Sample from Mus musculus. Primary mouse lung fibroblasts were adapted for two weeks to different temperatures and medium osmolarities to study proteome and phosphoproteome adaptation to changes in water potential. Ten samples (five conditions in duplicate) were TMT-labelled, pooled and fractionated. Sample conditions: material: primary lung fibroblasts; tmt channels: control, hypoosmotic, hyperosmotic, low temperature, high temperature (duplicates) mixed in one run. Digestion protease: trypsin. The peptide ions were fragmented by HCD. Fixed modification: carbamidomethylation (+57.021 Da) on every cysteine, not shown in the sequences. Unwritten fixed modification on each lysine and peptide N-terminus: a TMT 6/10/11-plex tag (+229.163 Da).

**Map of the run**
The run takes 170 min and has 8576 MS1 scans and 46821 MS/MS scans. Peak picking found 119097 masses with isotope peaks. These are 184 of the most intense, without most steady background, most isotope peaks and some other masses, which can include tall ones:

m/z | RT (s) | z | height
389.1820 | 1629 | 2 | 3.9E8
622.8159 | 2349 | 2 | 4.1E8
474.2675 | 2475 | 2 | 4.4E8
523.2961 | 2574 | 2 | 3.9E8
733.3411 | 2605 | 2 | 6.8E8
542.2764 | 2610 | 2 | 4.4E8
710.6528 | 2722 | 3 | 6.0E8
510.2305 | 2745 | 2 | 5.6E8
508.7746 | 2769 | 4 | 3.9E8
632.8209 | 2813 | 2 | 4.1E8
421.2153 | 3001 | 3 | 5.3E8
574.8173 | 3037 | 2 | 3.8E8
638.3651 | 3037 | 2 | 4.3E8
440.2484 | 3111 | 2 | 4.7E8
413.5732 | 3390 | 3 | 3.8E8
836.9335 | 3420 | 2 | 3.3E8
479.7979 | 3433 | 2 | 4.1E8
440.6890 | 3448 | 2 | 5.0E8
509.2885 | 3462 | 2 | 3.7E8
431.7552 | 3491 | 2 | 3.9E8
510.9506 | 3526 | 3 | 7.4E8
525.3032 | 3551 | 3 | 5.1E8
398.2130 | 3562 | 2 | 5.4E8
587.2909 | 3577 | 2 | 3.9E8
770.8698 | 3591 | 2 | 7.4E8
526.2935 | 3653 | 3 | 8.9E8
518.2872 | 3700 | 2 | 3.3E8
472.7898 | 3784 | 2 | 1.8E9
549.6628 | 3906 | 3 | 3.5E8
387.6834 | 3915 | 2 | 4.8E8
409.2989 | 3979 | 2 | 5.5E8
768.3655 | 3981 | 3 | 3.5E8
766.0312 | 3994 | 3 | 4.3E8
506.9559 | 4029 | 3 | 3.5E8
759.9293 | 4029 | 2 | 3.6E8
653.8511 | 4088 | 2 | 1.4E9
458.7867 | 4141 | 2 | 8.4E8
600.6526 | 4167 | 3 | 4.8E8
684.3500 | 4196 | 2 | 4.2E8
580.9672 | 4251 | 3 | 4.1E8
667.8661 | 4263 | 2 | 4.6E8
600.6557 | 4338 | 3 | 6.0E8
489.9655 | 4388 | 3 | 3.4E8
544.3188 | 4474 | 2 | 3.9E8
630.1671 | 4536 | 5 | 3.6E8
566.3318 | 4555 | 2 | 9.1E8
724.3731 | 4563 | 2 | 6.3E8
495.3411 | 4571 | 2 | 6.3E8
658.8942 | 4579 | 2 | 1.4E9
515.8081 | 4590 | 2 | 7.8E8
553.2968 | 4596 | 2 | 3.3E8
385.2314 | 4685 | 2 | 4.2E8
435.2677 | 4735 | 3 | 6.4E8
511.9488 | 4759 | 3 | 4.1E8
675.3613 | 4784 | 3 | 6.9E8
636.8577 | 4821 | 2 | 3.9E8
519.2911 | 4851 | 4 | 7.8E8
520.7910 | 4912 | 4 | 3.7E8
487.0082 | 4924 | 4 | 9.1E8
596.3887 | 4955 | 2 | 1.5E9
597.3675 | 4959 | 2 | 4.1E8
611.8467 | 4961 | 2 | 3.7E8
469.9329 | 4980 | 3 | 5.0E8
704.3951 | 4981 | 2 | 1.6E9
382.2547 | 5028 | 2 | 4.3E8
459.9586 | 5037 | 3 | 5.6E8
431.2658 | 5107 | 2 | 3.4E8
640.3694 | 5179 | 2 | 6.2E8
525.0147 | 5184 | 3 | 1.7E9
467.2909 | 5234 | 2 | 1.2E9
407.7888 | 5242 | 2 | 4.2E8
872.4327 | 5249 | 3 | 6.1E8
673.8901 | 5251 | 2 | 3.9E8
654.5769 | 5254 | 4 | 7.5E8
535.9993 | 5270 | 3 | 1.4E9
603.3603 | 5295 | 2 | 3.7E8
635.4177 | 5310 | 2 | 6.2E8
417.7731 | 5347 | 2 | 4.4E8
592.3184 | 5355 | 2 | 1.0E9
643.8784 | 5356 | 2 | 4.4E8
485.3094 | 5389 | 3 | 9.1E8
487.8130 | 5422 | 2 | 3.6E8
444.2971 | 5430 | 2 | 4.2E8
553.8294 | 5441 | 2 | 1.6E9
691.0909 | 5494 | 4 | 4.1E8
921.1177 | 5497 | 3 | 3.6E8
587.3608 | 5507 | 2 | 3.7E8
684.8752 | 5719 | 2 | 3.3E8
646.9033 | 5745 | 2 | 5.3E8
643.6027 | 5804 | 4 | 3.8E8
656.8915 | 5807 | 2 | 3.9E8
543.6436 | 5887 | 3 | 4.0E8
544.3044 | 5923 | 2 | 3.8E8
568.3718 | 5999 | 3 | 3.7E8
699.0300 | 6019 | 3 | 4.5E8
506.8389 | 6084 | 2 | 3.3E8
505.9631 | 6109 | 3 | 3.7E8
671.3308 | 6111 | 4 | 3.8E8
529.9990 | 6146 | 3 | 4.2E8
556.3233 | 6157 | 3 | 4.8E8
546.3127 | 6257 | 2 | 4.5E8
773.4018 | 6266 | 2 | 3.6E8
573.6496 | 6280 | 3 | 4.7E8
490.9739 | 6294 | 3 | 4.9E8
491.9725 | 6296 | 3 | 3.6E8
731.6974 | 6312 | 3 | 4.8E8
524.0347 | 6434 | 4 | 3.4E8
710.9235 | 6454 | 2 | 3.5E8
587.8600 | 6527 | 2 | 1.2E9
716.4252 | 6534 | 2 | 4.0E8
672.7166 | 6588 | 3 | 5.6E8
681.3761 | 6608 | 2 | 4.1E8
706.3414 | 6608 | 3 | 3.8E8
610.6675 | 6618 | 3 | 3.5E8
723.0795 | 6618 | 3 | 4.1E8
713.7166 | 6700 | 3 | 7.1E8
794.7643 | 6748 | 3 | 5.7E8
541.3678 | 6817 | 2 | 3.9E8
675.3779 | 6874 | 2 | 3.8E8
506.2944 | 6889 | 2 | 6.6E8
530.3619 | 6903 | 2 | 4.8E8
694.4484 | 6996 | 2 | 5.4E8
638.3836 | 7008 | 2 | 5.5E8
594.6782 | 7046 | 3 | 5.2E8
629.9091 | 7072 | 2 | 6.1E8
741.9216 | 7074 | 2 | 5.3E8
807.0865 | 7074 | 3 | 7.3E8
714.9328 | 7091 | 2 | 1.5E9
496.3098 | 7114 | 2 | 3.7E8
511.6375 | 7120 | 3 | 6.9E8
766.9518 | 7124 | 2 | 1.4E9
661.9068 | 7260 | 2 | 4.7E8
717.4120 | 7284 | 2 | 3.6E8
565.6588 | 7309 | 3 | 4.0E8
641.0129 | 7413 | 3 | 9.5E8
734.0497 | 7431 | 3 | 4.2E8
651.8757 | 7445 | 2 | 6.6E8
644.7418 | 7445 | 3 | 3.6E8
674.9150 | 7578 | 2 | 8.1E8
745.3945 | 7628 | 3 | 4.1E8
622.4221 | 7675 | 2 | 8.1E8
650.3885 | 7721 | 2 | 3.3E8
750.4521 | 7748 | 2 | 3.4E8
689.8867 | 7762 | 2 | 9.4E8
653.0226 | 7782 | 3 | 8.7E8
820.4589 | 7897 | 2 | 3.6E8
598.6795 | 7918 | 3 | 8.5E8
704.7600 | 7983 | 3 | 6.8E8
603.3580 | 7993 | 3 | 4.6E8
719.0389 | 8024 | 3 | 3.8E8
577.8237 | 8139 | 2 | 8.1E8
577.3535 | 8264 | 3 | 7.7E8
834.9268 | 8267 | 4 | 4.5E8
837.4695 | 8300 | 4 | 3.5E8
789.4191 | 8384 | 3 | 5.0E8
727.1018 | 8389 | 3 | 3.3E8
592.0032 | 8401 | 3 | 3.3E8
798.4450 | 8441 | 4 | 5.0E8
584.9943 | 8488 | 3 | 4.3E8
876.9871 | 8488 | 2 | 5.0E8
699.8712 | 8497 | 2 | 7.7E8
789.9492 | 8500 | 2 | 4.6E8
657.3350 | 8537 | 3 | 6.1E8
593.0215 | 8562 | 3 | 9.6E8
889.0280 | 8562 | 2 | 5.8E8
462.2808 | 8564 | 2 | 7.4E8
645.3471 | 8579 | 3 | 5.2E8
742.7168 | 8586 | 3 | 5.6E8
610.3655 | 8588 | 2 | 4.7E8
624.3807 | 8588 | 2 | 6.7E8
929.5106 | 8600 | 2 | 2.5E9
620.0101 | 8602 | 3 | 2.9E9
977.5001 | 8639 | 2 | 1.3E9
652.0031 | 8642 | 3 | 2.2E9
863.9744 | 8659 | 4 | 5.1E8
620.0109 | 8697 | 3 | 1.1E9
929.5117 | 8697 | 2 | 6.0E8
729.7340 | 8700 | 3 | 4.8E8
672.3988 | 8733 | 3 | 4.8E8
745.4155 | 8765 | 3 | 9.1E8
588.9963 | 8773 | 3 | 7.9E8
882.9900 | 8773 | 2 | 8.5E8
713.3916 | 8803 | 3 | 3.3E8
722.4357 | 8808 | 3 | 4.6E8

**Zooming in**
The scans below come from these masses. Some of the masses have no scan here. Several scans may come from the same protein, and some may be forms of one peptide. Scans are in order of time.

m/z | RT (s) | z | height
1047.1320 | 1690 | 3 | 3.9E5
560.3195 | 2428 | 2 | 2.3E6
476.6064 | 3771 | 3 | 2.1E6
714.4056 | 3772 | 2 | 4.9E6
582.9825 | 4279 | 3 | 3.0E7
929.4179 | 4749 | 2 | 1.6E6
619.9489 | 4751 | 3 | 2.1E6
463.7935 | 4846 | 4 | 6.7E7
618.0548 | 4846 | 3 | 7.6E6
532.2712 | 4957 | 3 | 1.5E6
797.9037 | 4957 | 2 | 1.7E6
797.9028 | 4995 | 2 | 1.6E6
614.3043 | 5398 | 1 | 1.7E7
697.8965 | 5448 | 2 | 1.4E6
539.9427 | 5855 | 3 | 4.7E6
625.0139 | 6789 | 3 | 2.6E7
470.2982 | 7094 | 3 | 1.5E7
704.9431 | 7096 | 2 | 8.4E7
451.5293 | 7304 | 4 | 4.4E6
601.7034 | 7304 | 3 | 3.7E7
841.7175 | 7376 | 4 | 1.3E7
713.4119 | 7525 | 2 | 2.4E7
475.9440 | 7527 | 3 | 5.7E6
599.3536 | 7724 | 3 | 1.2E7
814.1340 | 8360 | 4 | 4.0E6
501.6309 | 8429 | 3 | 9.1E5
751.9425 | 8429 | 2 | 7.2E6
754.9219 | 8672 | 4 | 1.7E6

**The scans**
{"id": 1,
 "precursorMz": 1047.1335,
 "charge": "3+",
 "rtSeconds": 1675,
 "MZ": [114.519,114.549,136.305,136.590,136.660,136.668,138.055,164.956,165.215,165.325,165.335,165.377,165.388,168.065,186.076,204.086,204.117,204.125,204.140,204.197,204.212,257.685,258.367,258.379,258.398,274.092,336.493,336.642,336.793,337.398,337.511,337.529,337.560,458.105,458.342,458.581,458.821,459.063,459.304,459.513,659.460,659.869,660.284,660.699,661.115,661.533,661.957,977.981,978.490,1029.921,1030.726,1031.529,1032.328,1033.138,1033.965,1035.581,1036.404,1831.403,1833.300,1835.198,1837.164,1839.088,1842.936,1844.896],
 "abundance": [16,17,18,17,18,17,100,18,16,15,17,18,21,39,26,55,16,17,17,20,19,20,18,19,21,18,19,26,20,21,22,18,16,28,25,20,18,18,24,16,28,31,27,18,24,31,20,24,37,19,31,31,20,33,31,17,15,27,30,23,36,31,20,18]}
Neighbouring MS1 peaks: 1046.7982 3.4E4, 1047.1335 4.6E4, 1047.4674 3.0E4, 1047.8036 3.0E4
Proposed sequence: no confident match

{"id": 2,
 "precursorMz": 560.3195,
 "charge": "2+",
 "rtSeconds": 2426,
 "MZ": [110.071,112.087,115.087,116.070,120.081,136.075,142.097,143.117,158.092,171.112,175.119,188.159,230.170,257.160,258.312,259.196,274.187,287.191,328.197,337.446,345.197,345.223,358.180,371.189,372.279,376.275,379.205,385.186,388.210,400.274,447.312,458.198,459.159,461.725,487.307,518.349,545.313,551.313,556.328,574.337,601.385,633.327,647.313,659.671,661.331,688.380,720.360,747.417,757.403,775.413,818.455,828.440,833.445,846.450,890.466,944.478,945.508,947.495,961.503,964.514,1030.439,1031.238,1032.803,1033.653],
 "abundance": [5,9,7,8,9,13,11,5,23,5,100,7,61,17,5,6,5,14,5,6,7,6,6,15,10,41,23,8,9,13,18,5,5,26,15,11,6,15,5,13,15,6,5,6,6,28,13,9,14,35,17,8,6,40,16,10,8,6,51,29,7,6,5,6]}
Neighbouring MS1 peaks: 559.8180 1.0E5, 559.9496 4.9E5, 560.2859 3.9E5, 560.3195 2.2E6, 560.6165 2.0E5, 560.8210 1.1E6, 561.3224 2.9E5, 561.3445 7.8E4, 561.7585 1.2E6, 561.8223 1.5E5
Proposed sequence: GLSSNSAVR
Posterior probability: 0.99
Fragment assignments: [(175.12, "y1"), (230.17, "tag ion"), (846.45, "b7"), (775.41, "b6"), (688.38, "b5"), (158.09, "y1-NH3"), (818.46, "a7"), (257.16, "y2-NH3"), (487.31, "b3"), (551.31, "parent-H2O++"), (757.40, "b6-H2O"), (287.19, "b1"), (400.27, "b2"), (574.34, "b4"), (720.36, "y7"), (372.28, "a2"), (747.42, "a6"), (112.09, "immonium R-NH3"), (945.51, "b8"), (828.44, "b7-H2O"), (633.33, "y6"), (833.45, "y8"), (259.20, "a1"), (345.22, "y3"), (171.11, "internal-AV"), (143.12, "internal-AV-CO"), (274.19, "y2"), (328.20, "y3-NH3"), (556.33, "b4-H2O")]

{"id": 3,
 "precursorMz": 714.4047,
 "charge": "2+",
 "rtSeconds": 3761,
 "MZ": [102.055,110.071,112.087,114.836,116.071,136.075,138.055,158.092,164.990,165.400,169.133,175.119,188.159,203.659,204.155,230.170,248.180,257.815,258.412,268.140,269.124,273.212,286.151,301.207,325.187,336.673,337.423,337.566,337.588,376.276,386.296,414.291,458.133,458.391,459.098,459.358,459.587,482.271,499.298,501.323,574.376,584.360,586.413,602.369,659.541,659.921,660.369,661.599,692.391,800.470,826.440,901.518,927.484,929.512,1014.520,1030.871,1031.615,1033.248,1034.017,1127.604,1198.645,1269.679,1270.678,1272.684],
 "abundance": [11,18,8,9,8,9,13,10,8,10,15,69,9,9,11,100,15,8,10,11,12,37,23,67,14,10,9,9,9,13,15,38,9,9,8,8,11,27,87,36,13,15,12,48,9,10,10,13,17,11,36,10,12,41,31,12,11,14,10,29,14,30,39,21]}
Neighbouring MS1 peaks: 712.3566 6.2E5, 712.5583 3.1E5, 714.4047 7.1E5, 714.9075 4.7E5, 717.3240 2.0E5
Proposed sequence: ALSTPTEPVQR
Posterior probability: 0.99
Fragment assignments: [(230.17, "tag ion"), (499.30, "y4"), (175.12, "y1"), (301.21, "b1"), (602.37, "b4"), (929.51, "b7"), (414.29, "b2"), (273.21, "a1"), (826.44, "y7"), (501.32, "b3"), (1014.52, "y9"), (1127.60, "y10"), (482.27, "y4-NH3"), (286.15, "y2-NH3"), (386.30, "a2"), (584.36, "b4-H2O"), (325.19, "internal-PVQ"), (574.38, "a4"), (927.48, "y8"), (800.47, "b6"), (102.06, "immonium E"), (158.09, "y1-NH3"), (901.52, "a7"), (112.09, "immonium R-NH3")]

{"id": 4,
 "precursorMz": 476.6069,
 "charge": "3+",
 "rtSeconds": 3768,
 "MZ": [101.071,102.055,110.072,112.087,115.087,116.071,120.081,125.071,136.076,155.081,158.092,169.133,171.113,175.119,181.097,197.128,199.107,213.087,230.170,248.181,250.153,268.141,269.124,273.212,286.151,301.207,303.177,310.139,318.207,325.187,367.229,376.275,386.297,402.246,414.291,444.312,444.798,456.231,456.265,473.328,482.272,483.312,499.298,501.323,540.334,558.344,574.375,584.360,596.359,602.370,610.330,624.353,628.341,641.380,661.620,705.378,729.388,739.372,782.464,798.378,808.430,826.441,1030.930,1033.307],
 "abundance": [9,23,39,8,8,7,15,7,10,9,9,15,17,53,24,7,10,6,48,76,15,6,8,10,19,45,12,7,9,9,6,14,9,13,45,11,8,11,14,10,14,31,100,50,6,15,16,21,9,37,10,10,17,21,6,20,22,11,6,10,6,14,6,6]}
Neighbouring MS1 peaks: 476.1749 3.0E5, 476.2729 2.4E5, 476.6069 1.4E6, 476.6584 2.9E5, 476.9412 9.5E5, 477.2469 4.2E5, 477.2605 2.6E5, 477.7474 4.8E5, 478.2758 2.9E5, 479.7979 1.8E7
Same neutral mass as scan 3, at another charge and at about the same time. Recurring here: scan 3's b1, b2, b3, b4, y1, y4 and y7.
Proposed sequence: ALSTPTEPVQR
Posterior probability: 0.99
Fragment assignments: [(499.30, "y4"), (175.12, "y1"), (501.32, "b3"), (230.17, "tag ion"), (301.21, "b1"), (414.29, "b2"), (602.37, "b4"), (483.31, "b3-H2O"), (181.10, "internal-TP-H2O"), (102.06, "immonium E"), (729.39, "y6"), (584.36, "b4-H2O"), (286.15, "y2-NH3"), (628.34, "y5"), (171.11, "internal-TP-CO"), (574.38, "a4"), (169.13, "internal-PV-CO"), (250.15, "y4++"), (482.27, "y4-NH3"), (826.44, "y7"), (402.25, "y3"), (303.18, "y2"), (273.21, "a1"), (473.33, "a3"), (199.11, "internal-TP"), (610.33, "y5-H2O"), (386.30, "a2"), (158.09, "y1-NH3"), (325.19, "internal-PVQ"), (101.07, "immonium Q"), (112.09, "immonium R-NH3"), (197.13, "internal-PV"), (782.46, "b6-H2O"), (808.43, "y7-H2O")]

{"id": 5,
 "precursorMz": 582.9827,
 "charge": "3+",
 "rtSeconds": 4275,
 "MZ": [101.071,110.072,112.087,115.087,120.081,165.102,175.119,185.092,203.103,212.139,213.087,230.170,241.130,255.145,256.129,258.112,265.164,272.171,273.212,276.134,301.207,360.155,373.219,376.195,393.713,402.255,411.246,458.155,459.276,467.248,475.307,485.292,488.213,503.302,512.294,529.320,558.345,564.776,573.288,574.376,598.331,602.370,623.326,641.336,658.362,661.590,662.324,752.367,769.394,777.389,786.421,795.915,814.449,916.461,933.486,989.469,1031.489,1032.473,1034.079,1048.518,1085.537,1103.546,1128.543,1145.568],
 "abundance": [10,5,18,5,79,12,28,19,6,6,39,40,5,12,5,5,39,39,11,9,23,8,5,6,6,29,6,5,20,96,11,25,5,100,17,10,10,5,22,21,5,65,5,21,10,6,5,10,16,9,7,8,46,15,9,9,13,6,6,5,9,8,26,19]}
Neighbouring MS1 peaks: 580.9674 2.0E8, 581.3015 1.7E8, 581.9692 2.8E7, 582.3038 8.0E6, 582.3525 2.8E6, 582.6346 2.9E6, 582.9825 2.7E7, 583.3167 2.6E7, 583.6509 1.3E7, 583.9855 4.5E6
Proposed sequence: ATTVPDFQETRPR
Posterior probability: 0.99
Fragment assignments: [(503.30, "b3"), (467.25, "y7++"), (120.08, "immonium F"), (602.37, "b4"), (814.45, "b6"), (230.17, "tag ion"), (213.09, "internal-PD"), (265.16, "y4++"), (272.17, "y2"), (402.26, "b2"), (175.12, "y1"), (1128.54, "y9-NH3"), (485.29, "b3-H2O"), (301.21, "b1"), (573.29, "y9++"), (574.38, "a4"), (641.34, "y5-NH3"), (1145.57, "y9"), (185.09, "internal-PD-CO"), (112.09, "immonium R-NH3"), (512.29, "y4-NH3"), (769.39, "y6-NH3"), (916.46, "y7-NH3"), (1031.49, "y8-NH3"), (255.15, "y2-NH3"), (475.31, "a3"), (273.21, "a1"), (529.32, "y4"), (658.36, "y5"), (101.07, "immonium Q"), (933.49, "y7"), (276.13, "internal-FQ"), (360.16, "internal-PDF"), (786.42, "y6"), (393.71, "y6++"), (411.25, "y3-NH3"), (203.10, "internal-TT"), (1048.52, "y8"), (488.21, "internal-PDFQ"), (564.78, "y9-NH3++")]

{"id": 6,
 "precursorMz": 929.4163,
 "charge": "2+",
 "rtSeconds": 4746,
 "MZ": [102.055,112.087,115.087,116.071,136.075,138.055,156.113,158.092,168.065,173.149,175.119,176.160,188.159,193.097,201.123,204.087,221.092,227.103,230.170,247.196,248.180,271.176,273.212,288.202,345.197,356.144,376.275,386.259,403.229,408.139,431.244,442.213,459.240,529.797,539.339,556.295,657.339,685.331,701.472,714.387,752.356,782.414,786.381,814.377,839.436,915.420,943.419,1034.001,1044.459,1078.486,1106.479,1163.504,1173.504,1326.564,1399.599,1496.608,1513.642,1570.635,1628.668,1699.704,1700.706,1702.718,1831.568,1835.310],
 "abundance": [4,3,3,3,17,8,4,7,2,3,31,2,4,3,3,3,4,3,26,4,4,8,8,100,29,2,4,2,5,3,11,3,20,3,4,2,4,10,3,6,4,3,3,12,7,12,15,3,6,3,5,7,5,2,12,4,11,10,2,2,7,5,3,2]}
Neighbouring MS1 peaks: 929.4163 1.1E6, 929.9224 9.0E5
Proposed sequence: DNPEEEYGYEDLR
Posterior probability: 0.99
Fragment assignments: [(288.20, "y2"), (175.12, "y1"), (345.20, "b1"), (230.17, "tag ion"), (459.24, "b2"), (136.08, "immonium Y"), (943.42, "b6"), (915.42, "y7"), (814.38, "b5"), (1399.60, "y11"), (431.24, "a2"), (1513.64, "y12"), (1570.64, "b11"), (685.33, "b4"), (271.18, "y2-NH3"), (1163.50, "b8"), (158.09, "y1-NH3"), (1044.46, "y8"), (403.23, "y3"), (1106.48, "b7"), (1173.50, "y9"), (657.34, "a4"), (752.36, "y6"), (1496.61, "y12-NH3"), (221.09, "internal-YG"), (102.06, "immonium E"), (442.21, "b2-NH3"), (112.09, "immonium R-NH3"), (227.10, "internal-PE"), (786.38, "a5"), (193.10, "internal-YG-CO"), (1078.49, "a7"), (408.14, "internal-YED"), (356.14, "internal-PEE"), (556.30, "b3"), (1326.56, "b9")]

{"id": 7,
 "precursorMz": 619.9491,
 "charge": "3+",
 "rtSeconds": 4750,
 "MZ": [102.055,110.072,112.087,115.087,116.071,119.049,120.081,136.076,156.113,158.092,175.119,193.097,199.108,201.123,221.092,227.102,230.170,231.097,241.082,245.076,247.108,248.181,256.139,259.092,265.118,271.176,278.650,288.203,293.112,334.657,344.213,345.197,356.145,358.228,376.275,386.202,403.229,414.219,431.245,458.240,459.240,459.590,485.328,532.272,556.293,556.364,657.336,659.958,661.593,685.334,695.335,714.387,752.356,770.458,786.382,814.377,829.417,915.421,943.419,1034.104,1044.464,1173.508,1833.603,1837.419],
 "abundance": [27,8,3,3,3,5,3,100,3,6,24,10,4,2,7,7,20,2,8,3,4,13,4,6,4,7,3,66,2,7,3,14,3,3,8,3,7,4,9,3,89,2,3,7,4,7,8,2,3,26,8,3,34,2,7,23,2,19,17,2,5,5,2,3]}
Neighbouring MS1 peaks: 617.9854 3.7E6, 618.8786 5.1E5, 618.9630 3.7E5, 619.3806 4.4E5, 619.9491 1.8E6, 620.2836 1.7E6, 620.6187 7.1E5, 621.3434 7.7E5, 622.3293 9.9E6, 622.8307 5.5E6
Same neutral mass as scan 6, at another charge and at about the same time. Recurring here: scan 6's b6, y1, y2, y3, y6, y7, y8 and y9.
Proposed sequence: DNPEEEYGYEDLR
Posterior probability: 0.99
Fragment assignments: [(136.08, "immonium Y"), (459.24, "b2"), (288.20, "y2"), (752.36, "y6"), (102.06, "immonium E"), (685.33, "b4"), (175.12, "y1"), (814.38, "b5"), (230.17, "tag ion"), (915.42, "y7"), (943.42, "b6"), (345.20, "b1"), (193.10, "internal-YG-CO"), (431.25, "a2"), (241.08, "internal-EE-H2O"), (657.34, "a4"), (695.34, "y5"), (221.09, "internal-YG"), (227.10, "internal-PE"), (271.18, "y2-NH3"), (786.38, "a5"), (532.27, "y4"), (403.23, "y3"), (158.09, "y1-NH3"), (259.09, "internal-EE"), (1044.46, "y8"), (1173.51, "y9"), (265.12, "internal-EY-CO"), (199.11, "internal-PE-CO"), (556.29, "b3"), (112.09, "immonium R-NH3"), (356.15, "internal-PEE"), (386.20, "y3-NH3"), (245.08, "internal-ED"), (231.10, "internal-EE-CO"), (293.11, "internal-EY")]

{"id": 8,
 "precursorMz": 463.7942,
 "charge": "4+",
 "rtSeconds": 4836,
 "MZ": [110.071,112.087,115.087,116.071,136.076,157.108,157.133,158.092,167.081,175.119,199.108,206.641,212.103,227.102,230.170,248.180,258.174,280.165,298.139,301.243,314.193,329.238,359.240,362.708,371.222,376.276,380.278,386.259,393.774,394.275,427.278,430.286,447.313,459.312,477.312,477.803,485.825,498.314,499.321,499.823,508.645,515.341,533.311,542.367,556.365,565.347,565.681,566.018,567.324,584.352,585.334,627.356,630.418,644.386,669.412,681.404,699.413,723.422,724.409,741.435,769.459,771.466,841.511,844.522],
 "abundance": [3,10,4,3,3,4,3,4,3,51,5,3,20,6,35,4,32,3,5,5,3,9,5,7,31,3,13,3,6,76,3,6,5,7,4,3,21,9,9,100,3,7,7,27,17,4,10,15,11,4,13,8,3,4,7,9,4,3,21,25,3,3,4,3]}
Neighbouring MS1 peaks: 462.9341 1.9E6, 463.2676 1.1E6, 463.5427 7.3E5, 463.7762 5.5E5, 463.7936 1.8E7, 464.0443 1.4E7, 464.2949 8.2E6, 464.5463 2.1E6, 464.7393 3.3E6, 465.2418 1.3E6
Proposed sequence: VTKPNIPEAIRR
Posterior probability: 0.99
Fragment assignments: [(499.82, "b5++"), (394.28, "b3++"), (175.12, "y1"), (230.17, "tag ion"), (258.17, "y4++"), (371.22, "y6++"), (741.44, "y6"), (724.41, "y6-NH3"), (212.10, "internal-PN"), (556.37, "b6++"), (567.32, "internal-PEAIR"), (112.09, "immonium R-NH3"), (329.24, "b1"), (498.31, "y4-NH3"), (627.36, "y5-NH3"), (459.31, "internal-TK"), (515.34, "y4"), (533.31, "y9++"), (362.71, "y6-NH3++"), (669.41, "b8++"), (227.10, "internal-PE"), (430.29, "b2"), (298.14, "internal-PEA"), (301.24, "a1"), (199.11, "internal-PE-CO"), (644.39, "y5"), (158.09, "y1-NH3"), (157.11, "y1-H2O"), (314.19, "y2-NH3"), (508.65, "y11+++"), (427.28, "y3-NH3"), (723.42, "y6-H2O")]

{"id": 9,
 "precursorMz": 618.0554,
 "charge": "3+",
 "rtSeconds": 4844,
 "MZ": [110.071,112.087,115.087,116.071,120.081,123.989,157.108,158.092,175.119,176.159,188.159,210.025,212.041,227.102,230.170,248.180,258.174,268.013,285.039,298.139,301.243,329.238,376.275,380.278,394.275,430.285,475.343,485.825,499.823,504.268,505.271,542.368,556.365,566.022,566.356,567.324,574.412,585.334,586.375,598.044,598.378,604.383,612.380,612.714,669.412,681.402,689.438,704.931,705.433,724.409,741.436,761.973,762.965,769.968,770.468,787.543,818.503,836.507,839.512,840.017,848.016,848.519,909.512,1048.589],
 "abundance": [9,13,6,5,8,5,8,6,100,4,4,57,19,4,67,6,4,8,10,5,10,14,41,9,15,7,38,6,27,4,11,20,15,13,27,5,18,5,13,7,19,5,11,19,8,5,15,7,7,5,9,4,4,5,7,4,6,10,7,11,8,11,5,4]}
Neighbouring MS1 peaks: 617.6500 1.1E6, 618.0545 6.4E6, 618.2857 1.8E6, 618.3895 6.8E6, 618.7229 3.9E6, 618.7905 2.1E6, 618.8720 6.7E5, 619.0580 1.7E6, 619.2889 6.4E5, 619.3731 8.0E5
Same neutral mass as scan 8, at another charge and at about the same time. Shared peaks include that scan's b2, b3++, b5++, b6++, b8++, y1, y4++ and y6.
Proposed sequence: VTKPNIPEAIRR
Posterior probability: 0.99
Fragment assignments: [(175.12, "y1"), (230.17, "tag ion"), (499.82, "b5++"), (612.71, "parent-NH3+++ M+1"), (394.28, "b3++"), (556.37, "b6++"), (329.24, "b1"), (112.09, "immonium R-NH3"), (612.38, "parent-NH3+++"), (836.51, "y7-H2O"), (301.24, "a1"), (741.44, "y6"), (669.41, "b8++"), (157.11, "y1-H2O"), (430.29, "b2"), (705.43, "b9++ M+1"), (704.93, "b9++"), (158.09, "y1-NH3"), (724.41, "y6-NH3"), (298.14, "internal-PEA"), (567.32, "internal-PEAIR"), (787.54, "b3"), (258.17, "y4++"), (1048.59, "y9-NH3")]

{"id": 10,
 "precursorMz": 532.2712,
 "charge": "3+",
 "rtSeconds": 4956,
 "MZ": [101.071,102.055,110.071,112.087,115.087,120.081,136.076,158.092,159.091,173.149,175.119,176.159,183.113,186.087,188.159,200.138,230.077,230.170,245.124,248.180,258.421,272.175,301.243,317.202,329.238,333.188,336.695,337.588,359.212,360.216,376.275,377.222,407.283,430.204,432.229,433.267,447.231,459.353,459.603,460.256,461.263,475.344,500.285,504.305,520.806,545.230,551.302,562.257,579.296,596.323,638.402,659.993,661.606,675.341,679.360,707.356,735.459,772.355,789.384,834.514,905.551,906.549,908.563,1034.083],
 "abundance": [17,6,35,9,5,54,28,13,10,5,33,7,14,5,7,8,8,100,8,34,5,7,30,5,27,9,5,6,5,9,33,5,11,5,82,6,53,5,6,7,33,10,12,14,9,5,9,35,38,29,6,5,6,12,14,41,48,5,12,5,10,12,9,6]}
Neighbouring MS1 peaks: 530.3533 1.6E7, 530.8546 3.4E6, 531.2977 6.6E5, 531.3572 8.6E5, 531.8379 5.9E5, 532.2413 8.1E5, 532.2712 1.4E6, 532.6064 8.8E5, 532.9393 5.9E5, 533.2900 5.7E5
Proposed sequence: SDFQVNLN[+0.9840]NASR
Posterior probability: 0.99
Fragment assignments: [(230.17, "tag ion"), (432.23, "b2"), (120.08, "immonium F"), (447.23, "y4"), (707.36, "b4"), (579.30, "b3"), (562.26, "y5"), (175.12, "y1"), (101.07, "immonium Q"), (679.36, "a4"), (158.09, "y1-NH3"), (675.34, "y6"), (789.38, "y7"), (112.09, "immonium R-NH3"), (333.19, "y3"), (551.30, "a3"), (245.12, "y2-NH3"), (772.36, "y7-NH3"), (317.20, "b1"), (545.23, "y5-NH3"), (430.20, "y4-NH3")]

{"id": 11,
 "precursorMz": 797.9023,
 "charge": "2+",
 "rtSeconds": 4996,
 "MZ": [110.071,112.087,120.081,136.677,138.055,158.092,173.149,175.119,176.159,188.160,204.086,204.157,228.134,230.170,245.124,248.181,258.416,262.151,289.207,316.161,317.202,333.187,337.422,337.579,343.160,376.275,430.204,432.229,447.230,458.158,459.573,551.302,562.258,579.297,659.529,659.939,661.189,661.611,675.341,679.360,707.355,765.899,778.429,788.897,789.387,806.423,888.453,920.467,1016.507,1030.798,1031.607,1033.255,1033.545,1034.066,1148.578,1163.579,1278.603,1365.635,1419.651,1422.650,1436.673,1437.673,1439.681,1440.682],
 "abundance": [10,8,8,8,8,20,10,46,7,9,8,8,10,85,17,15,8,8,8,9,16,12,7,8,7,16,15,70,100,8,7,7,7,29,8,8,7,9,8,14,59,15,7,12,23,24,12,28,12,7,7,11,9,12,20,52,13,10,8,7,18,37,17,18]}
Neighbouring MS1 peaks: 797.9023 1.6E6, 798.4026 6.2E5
Same neutral mass as scan 10, in a different charge state. The peaks in common include scan 10's b3, b4, y1, y3, y4, y5, y6 and y7.
Proposed sequence: SDFQVNLN[+0.9840]NASR
Posterior probability: 0.99
Fragment assignments: [(447.23, "y4"), (230.17, "tag ion"), (432.23, "b2"), (707.36, "b4"), (1163.58, "y10"), (175.12, "y1"), (579.30, "b3"), (920.47, "b6"), (806.42, "b5"), (789.39, "y7"), (158.09, "y1-NH3"), (1148.58, "b8"), (245.12, "y2-NH3"), (317.20, "b1"), (430.20, "y4-NH3"), (679.36, "a4"), (1278.60, "y11"), (788.90, "parent-H2O++"), (333.19, "y3"), (888.45, "y8"), (1016.51, "y9"), (228.13, "internal-QV"), (1033.55, "b7"), (316.16, "y3-NH3"), (120.08, "immonium F"), (289.21, "a1"), (112.09, "immonium R-NH3"), (675.34, "y6"), (262.15, "y2"), (551.30, "a3"), (343.16, "internal-NLN[+0.9840]"), (778.43, "a5"), (562.26, "y5")]

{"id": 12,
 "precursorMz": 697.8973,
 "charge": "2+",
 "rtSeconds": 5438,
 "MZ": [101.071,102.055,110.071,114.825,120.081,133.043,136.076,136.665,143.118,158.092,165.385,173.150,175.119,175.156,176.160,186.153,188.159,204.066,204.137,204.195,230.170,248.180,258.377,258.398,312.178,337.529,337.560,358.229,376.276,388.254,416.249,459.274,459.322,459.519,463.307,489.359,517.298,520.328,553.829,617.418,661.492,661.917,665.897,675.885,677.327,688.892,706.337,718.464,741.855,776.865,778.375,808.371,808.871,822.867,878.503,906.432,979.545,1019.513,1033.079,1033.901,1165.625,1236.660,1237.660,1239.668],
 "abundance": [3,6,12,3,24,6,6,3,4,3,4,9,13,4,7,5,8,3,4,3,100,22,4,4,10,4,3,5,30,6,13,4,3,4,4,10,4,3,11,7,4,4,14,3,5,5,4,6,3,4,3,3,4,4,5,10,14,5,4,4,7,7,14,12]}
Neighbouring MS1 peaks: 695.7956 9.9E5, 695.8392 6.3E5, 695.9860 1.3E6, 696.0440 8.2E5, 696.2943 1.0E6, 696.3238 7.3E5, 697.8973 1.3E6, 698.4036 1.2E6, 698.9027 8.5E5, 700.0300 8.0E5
Proposed sequence: WTCTQLK
Posterior probability: 0.99
Fragment assignments: [(230.17, "tag ion"), (376.28, "y1"), (979.55, "y6"), (416.25, "b1"), (906.43, "b5"), (489.36, "y2"), (617.42, "y3"), (388.25, "a1"), (718.46, "y4"), (133.04, "immonium C(cam)"), (878.50, "y5"), (688.89, "parent-H2O++"), (677.33, "b3"), (1019.51, "b6"), (517.30, "b2"), (778.38, "b4"), (101.07, "immonium Q")]

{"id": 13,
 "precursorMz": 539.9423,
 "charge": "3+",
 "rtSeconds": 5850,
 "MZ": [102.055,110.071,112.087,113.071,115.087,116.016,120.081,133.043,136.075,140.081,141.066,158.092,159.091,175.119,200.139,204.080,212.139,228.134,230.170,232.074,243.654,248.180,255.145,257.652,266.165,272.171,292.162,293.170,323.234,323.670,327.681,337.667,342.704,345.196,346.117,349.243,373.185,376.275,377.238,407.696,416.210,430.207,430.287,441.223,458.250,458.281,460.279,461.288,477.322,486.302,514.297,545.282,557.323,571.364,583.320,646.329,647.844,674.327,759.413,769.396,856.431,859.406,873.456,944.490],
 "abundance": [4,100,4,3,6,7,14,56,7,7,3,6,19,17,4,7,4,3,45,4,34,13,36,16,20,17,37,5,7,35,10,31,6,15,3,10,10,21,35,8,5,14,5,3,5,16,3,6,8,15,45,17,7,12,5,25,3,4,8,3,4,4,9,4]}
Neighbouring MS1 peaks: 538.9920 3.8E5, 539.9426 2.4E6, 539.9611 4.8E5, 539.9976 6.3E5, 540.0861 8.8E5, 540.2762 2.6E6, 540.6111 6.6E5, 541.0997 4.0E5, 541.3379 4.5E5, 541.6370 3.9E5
Proposed sequence: FHCANLTSWPR
Posterior probability: 0.99
Fragment assignments: [(110.07, "immonium H"), (133.04, "immonium C(cam)"), (514.30, "b2"), (230.17, "tag ion"), (255.15, "y2-NH3"), (323.67, "y5++"), (377.24, "b1"), (337.67, "b3++"), (646.33, "y5"), (159.09, "immonium W"), (545.28, "y4"), (175.12, "y1"), (272.17, "y2"), (257.65, "b2++"), (486.30, "a2"), (120.08, "immonium F"), (430.21, "b5++"), (349.24, "a1"), (373.19, "b4++"), (873.46, "y7"), (759.41, "y6"), (204.08, "internal-CA-CO"), (158.09, "y1-NH3"), (458.25, "y3"), (416.21, "internal-NLTS"), (232.07, "internal-CA"), (859.41, "b5"), (674.33, "b3"), (112.09, "immonium R-NH3"), (944.49, "y8"), (856.43, "y7-NH3"), (200.14, "internal-NL-CO"), (441.22, "y3-NH3"), (346.12, "internal-CAN"), (228.13, "internal-NL")]

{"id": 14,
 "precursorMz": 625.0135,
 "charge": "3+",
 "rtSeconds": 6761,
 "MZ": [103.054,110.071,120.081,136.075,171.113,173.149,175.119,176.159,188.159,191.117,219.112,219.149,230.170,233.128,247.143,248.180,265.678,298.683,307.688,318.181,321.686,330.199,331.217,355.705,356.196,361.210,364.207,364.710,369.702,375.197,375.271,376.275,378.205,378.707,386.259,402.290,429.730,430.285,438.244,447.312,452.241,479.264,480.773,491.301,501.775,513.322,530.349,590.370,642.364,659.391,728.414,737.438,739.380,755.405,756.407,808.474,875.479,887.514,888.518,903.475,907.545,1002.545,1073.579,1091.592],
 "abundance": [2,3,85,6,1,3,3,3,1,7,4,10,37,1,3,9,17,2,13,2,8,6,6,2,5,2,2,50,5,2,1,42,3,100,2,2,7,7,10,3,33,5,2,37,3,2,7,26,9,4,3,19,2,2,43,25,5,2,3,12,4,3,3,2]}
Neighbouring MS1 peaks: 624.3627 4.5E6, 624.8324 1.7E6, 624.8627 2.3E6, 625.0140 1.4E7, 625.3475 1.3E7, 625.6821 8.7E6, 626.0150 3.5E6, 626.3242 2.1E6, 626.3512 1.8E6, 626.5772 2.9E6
Proposed sequence: not identified

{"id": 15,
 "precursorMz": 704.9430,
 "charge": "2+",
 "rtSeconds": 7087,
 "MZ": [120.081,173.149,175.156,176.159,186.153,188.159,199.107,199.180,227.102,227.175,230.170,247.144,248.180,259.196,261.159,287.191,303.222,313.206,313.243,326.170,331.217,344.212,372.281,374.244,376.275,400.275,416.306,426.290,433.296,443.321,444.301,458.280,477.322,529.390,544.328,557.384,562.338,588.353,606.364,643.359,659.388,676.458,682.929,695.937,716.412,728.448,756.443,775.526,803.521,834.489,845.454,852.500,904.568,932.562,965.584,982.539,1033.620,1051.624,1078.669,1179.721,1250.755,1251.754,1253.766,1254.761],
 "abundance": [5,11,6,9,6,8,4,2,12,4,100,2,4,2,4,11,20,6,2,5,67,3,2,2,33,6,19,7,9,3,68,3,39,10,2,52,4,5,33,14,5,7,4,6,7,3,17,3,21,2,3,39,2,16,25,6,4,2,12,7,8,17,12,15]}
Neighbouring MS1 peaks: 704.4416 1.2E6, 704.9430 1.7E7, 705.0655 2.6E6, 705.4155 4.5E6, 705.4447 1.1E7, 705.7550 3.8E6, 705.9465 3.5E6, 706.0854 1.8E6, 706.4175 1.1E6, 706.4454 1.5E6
Proposed sequence: TIIFVETK
Posterior probability: 0.99
Fragment assignments: [(230.17, "tag ion"), (444.30, "b2"), (331.22, "b1"), (557.38, "b3"), (852.50, "y5"), (477.32, "y2"), (606.36, "y3"), (376.28, "y1"), (965.58, "y6"), (803.52, "b5"), (303.22, "a1"), (416.31, "a2"), (932.56, "b6"), (1078.67, "y7"), (529.39, "a3"), (426.29, "b2-H2O"), (695.94, "parent-H2O++"), (120.08, "immonium F"), (588.35, "y3-H2O"), (261.16, "internal-IF"), (227.18, "internal-II"), (775.53, "a5"), (344.21, "y4-H2O++"), (834.49, "y5-H2O"), (199.18, "internal-II-CO"), (374.24, "internal-IIF"), (247.14, "internal-FV"), (904.57, "a6")]

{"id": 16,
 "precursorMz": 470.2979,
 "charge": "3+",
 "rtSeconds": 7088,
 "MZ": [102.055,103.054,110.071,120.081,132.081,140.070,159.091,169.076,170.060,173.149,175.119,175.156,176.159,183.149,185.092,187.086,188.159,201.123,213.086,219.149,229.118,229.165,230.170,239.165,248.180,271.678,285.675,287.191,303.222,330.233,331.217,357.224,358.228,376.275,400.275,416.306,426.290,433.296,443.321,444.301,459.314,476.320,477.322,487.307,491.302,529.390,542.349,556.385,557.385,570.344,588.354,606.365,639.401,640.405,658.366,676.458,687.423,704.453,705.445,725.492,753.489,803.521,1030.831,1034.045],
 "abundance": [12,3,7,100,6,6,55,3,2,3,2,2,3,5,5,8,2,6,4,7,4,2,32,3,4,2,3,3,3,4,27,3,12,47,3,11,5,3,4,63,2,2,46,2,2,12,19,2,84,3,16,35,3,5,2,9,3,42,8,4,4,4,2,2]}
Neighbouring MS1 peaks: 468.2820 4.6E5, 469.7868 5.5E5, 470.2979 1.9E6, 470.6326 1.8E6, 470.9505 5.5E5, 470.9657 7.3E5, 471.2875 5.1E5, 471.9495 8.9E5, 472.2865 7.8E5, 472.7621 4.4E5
Same neutral mass as scan 15, at another charge and at about the same time. Shared peaks include scan 15's b1, b2, b3, b5, y1, y2 and y3.
Proposed sequence: TIIFVETK
Posterior probability: 0.99
Fragment assignments: [(120.08, "immonium F"), (557.39, "b3"), (444.30, "b2"), (376.28, "y1"), (477.32, "y2"), (704.45, "b4"), (606.37, "y3"), (230.17, "tag ion"), (331.22, "b1"), (588.35, "y3-H2O"), (529.39, "a3"), (102.06, "immonium E"), (416.31, "a2"), (676.46, "a4"), (201.12, "internal-VE-CO"), (426.29, "b2-H2O"), (803.52, "b5"), (229.12, "internal-VE"), (239.17, "y2++"), (303.22, "a1"), (687.42, "y4-H2O"), (459.31, "y2-H2O")]

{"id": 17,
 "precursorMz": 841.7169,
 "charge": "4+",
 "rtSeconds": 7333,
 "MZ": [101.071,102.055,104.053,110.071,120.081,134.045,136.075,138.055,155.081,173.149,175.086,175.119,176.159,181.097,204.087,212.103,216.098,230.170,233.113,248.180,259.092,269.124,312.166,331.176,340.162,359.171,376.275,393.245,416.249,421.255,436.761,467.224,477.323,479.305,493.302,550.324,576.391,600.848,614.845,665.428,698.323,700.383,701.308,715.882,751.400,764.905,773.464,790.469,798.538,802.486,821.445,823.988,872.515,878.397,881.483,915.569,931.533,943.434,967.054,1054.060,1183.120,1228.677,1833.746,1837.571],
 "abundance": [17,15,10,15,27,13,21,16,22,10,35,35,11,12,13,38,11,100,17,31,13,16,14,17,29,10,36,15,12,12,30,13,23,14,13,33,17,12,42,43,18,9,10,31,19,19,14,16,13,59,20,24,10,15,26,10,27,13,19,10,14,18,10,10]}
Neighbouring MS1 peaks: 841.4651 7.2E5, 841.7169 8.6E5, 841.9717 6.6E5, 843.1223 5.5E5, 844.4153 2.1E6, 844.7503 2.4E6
Proposed sequence: no reliable match

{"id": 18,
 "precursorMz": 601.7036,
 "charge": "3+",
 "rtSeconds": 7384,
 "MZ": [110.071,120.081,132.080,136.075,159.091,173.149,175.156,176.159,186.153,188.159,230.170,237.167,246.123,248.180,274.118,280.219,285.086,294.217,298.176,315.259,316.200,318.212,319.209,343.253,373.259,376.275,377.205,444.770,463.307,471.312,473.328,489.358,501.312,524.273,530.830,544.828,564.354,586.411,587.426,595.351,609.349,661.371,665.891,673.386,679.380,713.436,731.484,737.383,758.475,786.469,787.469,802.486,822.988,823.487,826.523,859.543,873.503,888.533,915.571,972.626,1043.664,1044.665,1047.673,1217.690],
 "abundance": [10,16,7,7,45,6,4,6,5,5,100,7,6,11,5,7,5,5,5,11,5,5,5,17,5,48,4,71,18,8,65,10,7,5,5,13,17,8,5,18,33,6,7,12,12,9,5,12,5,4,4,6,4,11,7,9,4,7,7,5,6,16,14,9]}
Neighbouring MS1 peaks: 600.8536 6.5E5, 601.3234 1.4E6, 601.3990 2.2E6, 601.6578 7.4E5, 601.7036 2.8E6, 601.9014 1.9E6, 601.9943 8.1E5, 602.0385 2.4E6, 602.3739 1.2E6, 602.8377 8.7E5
Proposed sequence: KWDLSELPK
Posterior probability: 0.99
Fragment assignments: [(230.17, "tag ion"), (444.77, "b3++"), (473.33, "y2"), (376.28, "y1"), (159.09, "immonium W"), (609.35, "b6++"), (544.83, "b5++"), (1217.69, "b6"), (586.41, "y3"), (501.31, "b4++"), (665.89, "b7++"), (915.57, "y6"), (237.17, "y2++"), (888.53, "b3"), (802.49, "y5"), (294.22, "b1++"), (587.43, "b1")]

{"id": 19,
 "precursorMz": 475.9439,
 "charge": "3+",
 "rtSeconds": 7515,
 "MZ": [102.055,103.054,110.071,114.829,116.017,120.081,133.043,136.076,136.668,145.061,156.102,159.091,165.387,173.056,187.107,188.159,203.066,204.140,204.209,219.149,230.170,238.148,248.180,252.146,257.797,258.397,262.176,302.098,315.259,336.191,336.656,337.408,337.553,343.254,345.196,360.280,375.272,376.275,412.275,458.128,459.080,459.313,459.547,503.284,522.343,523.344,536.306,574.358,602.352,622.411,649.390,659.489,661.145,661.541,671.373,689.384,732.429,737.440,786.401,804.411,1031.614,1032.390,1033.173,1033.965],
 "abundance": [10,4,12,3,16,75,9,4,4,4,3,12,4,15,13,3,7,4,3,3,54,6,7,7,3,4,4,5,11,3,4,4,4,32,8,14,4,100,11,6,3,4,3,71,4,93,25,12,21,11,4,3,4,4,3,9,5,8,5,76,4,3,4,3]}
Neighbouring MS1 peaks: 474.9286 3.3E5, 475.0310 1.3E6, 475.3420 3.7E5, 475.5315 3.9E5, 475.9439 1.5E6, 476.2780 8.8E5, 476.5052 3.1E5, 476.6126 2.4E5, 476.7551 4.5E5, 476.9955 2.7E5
Proposed sequence: LCVSDVFK
Posterior probability: 0.99
Fragment assignments: [(376.28, "y1"), (523.34, "y2"), (804.41, "b5"), (120.08, "immonium F"), (503.28, "b2"), (230.17, "tag ion"), (343.25, "b1"), (602.35, "b3"), (187.11, "internal-VS"), (574.36, "a3"), (315.26, "a1"), (622.41, "y3"), (133.04, "immonium C(cam)"), (689.38, "b4"), (737.44, "y4"), (203.07, "internal-SD"), (786.40, "b5-H2O"), (262.18, "y2++"), (671.37, "b4-H2O")]

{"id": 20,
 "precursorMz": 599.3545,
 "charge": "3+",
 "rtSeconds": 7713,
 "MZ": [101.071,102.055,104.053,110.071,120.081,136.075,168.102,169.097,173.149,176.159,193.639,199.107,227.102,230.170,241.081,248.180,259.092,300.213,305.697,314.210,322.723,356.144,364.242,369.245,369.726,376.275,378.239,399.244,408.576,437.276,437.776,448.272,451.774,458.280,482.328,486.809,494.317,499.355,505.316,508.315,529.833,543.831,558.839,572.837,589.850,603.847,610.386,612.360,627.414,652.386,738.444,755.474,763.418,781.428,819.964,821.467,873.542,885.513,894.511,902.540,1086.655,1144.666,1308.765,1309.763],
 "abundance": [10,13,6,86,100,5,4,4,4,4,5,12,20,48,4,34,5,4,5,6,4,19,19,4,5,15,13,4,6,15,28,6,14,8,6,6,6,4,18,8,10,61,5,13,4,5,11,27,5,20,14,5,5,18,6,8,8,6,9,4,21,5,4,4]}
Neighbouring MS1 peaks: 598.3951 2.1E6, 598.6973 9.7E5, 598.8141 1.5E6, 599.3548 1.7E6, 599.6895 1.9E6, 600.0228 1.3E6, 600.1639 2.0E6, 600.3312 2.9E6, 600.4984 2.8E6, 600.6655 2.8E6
Proposed sequence: RLQQFLEFKE
Posterior probability: 0.99
Fragment assignments: [(120.08, "immonium F"), (230.17, "tag ion"), (652.39, "y3"), (505.32, "y2"), (781.43, "y4"), (451.77, "b5++"), (738.44, "b4-NH3"), (102.06, "immonium E"), (572.84, "b7++"), (378.24, "b4++"), (610.39, "b3-NH3"), (101.07, "immonium Q"), (894.51, "y5"), (508.32, "b6++"), (482.33, "b2-NH3"), (314.21, "b3++"), (885.51, "b5-NH3"), (1144.67, "b7"), (369.73, "b4-NH3++"), (755.47, "b4"), (305.70, "b3-NH3++"), (627.41, "b3"), (193.64, "b1++"), (763.42, "y4-H2O"), (499.36, "b2"), (902.54, "b5")]

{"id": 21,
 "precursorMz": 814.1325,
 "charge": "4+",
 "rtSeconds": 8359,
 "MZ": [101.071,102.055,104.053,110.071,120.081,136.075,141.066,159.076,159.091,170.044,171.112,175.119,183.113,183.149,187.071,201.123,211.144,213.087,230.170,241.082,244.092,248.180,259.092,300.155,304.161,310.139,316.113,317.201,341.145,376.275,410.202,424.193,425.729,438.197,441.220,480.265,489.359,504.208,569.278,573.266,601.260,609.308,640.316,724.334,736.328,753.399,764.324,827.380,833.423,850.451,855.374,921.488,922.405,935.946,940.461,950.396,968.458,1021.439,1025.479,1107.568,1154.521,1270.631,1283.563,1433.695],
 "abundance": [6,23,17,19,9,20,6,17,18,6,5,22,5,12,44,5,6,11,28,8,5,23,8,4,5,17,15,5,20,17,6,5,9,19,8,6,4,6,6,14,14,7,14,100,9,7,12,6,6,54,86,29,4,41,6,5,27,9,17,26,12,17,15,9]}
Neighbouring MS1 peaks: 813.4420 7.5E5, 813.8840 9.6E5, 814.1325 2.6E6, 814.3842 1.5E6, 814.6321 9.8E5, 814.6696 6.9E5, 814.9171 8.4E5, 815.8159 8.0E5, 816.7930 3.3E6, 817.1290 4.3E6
Proposed sequence: SYEDMIGEEVPPDQYYWAPLAQHER with an M+1 precursor
Posterior probability: 0.99
Fragment assignments: [(724.33, "b4"), (855.37, "b5"), (850.45, "y7"), (187.07, "internal-GE"), (935.95, "y15++"), (921.49, "y8"), (230.17, "tag ion"), (968.46, "b6"), (1107.57, "y9"), (102.06, "immonium E"), (175.12, "y1"), (341.15, "internal-PDQ"), (136.08, "immonium Y"), (110.07, "immonium H"), (438.20, "internal-PPDQ"), (159.09, "immonium W"), (104.05, "immonium M"), (1025.48, "b7"), (1270.63, "y10"), (310.14, "internal-PPD"), (159.08, "internal-GE-CO"), (1283.56, "b9"), (316.11, "internal-GEE"), (640.32, "y5"), (601.26, "internal-PPDQY"), (764.32, "internal-PPDQYY"), (1154.52, "b8"), (183.15, "internal-PL-CO"), (213.09, "internal-PD"), (1433.70, "y11"), (425.73, "y7++"), (259.09, "internal-EE"), (241.08, "internal-EE-H2O"), (441.22, "y3"), (609.31, "b3"), (753.40, "y6"), (101.07, "immonium Q"), (211.14, "internal-PL"), (480.27, "b2"), (827.38, "a5"), (569.28, "y4"), (833.42, "y7-NH3"), (504.21, "internal-PDQY"), (940.46, "a6"), (317.20, "b1"), (171.11, "internal-IG"), (244.09, "internal-DQ"), (304.16, "y2"), (424.19, "y3-NH3"), (300.16, "internal-IGE")]

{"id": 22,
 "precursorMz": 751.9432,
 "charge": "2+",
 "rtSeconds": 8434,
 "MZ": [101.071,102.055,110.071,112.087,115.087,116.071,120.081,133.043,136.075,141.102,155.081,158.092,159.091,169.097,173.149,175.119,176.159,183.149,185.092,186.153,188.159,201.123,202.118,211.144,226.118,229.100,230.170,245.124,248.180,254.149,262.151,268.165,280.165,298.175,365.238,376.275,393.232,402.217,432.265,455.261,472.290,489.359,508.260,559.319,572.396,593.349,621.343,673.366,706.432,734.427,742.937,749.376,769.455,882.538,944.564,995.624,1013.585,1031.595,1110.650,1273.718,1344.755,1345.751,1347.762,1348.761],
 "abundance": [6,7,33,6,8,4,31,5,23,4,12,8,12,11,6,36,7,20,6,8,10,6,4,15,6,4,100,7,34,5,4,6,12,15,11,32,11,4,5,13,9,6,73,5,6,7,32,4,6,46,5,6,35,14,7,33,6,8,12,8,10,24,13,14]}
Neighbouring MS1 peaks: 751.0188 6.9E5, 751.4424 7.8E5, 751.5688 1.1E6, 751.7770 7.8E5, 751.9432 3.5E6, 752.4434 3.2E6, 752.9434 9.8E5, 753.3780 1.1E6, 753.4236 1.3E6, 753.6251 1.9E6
Proposed sequence: YDILPLSPLSR
Posterior probability: 0.99
Fragment assignments: [(230.17, "tag ion"), (508.26, "b2"), (734.43, "b4"), (175.12, "y1"), (769.46, "y7"), (995.62, "y9"), (621.34, "b3"), (136.08, "immonium Y"), (183.15, "internal-LP-CO"), (298.18, "internal-PLS"), (211.14, "internal-LP"), (882.54, "y8"), (455.26, "y4-NH3"), (280.17, "y5++"), (1110.65, "y10"), (393.23, "b1"), (365.24, "a1"), (472.29, "y4"), (1031.60, "b7"), (158.09, "y1-NH3"), (245.12, "y2-NH3"), (593.35, "a3"), (944.56, "b6"), (1013.59, "b7-H2O"), (112.09, "immonium R-NH3"), (201.12, "internal-LS"), (706.43, "a4"), (185.09, "internal-SP"), (742.94, "parent-H2O++"), (559.32, "y5"), (262.15, "y2")]

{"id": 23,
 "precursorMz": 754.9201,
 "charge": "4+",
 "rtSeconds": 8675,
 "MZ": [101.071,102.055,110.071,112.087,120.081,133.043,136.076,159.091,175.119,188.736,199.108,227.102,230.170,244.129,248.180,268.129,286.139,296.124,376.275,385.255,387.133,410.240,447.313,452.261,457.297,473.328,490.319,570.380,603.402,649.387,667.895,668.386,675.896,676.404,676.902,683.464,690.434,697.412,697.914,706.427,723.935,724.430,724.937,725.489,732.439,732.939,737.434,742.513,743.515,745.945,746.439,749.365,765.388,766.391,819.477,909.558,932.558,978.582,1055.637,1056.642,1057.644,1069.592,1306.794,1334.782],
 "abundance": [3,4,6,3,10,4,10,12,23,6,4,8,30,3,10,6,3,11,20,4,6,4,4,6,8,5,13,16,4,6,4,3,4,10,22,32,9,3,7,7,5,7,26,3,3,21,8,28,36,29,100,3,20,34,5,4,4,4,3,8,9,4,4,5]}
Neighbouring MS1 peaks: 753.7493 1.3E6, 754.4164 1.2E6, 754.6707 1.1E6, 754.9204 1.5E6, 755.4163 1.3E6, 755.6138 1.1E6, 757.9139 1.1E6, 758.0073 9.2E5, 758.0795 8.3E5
Proposed sequence: VQILPECVLPSTMSAVQLESLNK with an M+2 precursor
Posterior probability: 0.80
Could also be: VQILPECVLPSTMSAVQ[+0.9840]LESLNK with an M+1 precursor (0.20)
Fragment assignments for the first candidate: [(683.46, "b4"), (230.17, "tag ion"), (376.28, "y1"), (570.38, "b3"), (490.32, "y2"), (690.43, "y4"), (457.30, "b2"), (819.48, "y5"), (133.04, "immonium C(cam)"), (603.40, "y3"), (1069.59, "b7"), (909.56, "b6"), (932.56, "y6"), (410.24, "y5++"), (102.06, "immonium E"), (101.07, "immonium Q")]

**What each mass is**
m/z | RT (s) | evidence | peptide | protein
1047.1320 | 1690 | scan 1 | not assigned | -
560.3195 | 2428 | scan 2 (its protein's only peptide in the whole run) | GLSSNSAVR | Cisd1 (rests on one peptide)
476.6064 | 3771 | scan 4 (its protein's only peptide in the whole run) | ALSTPTEPVQR | Psmb10 (rests on one peptide)
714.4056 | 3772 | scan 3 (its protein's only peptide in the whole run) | ALSTPTEPVQR | Psmb10 (rests on one peptide)
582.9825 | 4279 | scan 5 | ATTVPDFQETRPR | Sh3glb2
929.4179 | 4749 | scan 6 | DNPEEEYGYEDLR | Hbs1l
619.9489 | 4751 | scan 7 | DNPEEEYGYEDLR | Hbs1l
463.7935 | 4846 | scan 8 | VTKPNIPEAIRR | Erlin2
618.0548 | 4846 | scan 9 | VTKPNIPEAIRR | Erlin2
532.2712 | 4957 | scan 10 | SDFQVNLN[+0.9840]NASR | Ctnnd1
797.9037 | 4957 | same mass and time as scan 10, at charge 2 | SDFQVNLN[+0.9840]NASR | Ctnnd1
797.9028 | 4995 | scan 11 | SDFQVNLN[+0.9840]NASR | Ctnnd1
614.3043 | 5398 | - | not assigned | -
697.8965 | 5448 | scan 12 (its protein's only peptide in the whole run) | WTCTQLK | Lrrk1 (rests on one peptide)
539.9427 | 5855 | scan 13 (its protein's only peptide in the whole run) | FHCANLTSWPR | Crbn (rests on one peptide)
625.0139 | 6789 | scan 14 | not assigned | -
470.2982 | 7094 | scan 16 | TIIFVETK | Ddx17
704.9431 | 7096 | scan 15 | TIIFVETK | Ddx17
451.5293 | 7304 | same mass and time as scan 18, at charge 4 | KWDLSELPK | Ddx17
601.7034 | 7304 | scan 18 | KWDLSELPK | Ddx17
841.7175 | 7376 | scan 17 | not assigned | -
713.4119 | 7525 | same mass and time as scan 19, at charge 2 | LCVSDVFK | Hbs1l
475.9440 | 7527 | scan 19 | LCVSDVFK | Hbs1l
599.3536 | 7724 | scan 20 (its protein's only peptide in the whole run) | RLQQFLEFKE | Ndc1 (rests on one peptide)
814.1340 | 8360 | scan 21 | SYEDMIGEEVPPDQYYWAPLAQHER with an M+1 precursor | Ctnnd1
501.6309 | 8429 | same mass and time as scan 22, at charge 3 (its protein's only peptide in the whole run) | YDILPLSPLSR | Ctdnep1 (rests on one peptide)
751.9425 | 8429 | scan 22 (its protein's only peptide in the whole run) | YDILPLSPLSR | Ctdnep1 (rests on one peptide)
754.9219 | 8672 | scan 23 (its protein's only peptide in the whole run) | VQILPECVLPSTMSAVQLESLNK with an M+2 precursor (uncertain) | Crbn (rests on one peptide)

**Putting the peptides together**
- Scans 6, 7 and 19: 2 peptides of HBS1-like protein (Hbs1l, Q69ZS7). These scans cover residues 46-58 and 488-495 of its 682 residues.
- Scans 10, 11 and 21: 2 peptides of Catenin delta-1 (Ctnnd1, P30999). These scans cover residues 320-344 and 847-858 of its 938 residues.
- Scans 13 and 23: 2 peptides of Protein cereblon (Crbn, Q8C7D2). These scans cover residues 185-207 and 235-245 of its 445 residues.
- Scans 15, 16 and 18: 2 peptides of Probable ATP-dependent RNA helicase DDX17 (Ddx17, Q501J6). These scans cover residues 42-50 and 342-349 of its 650 residues.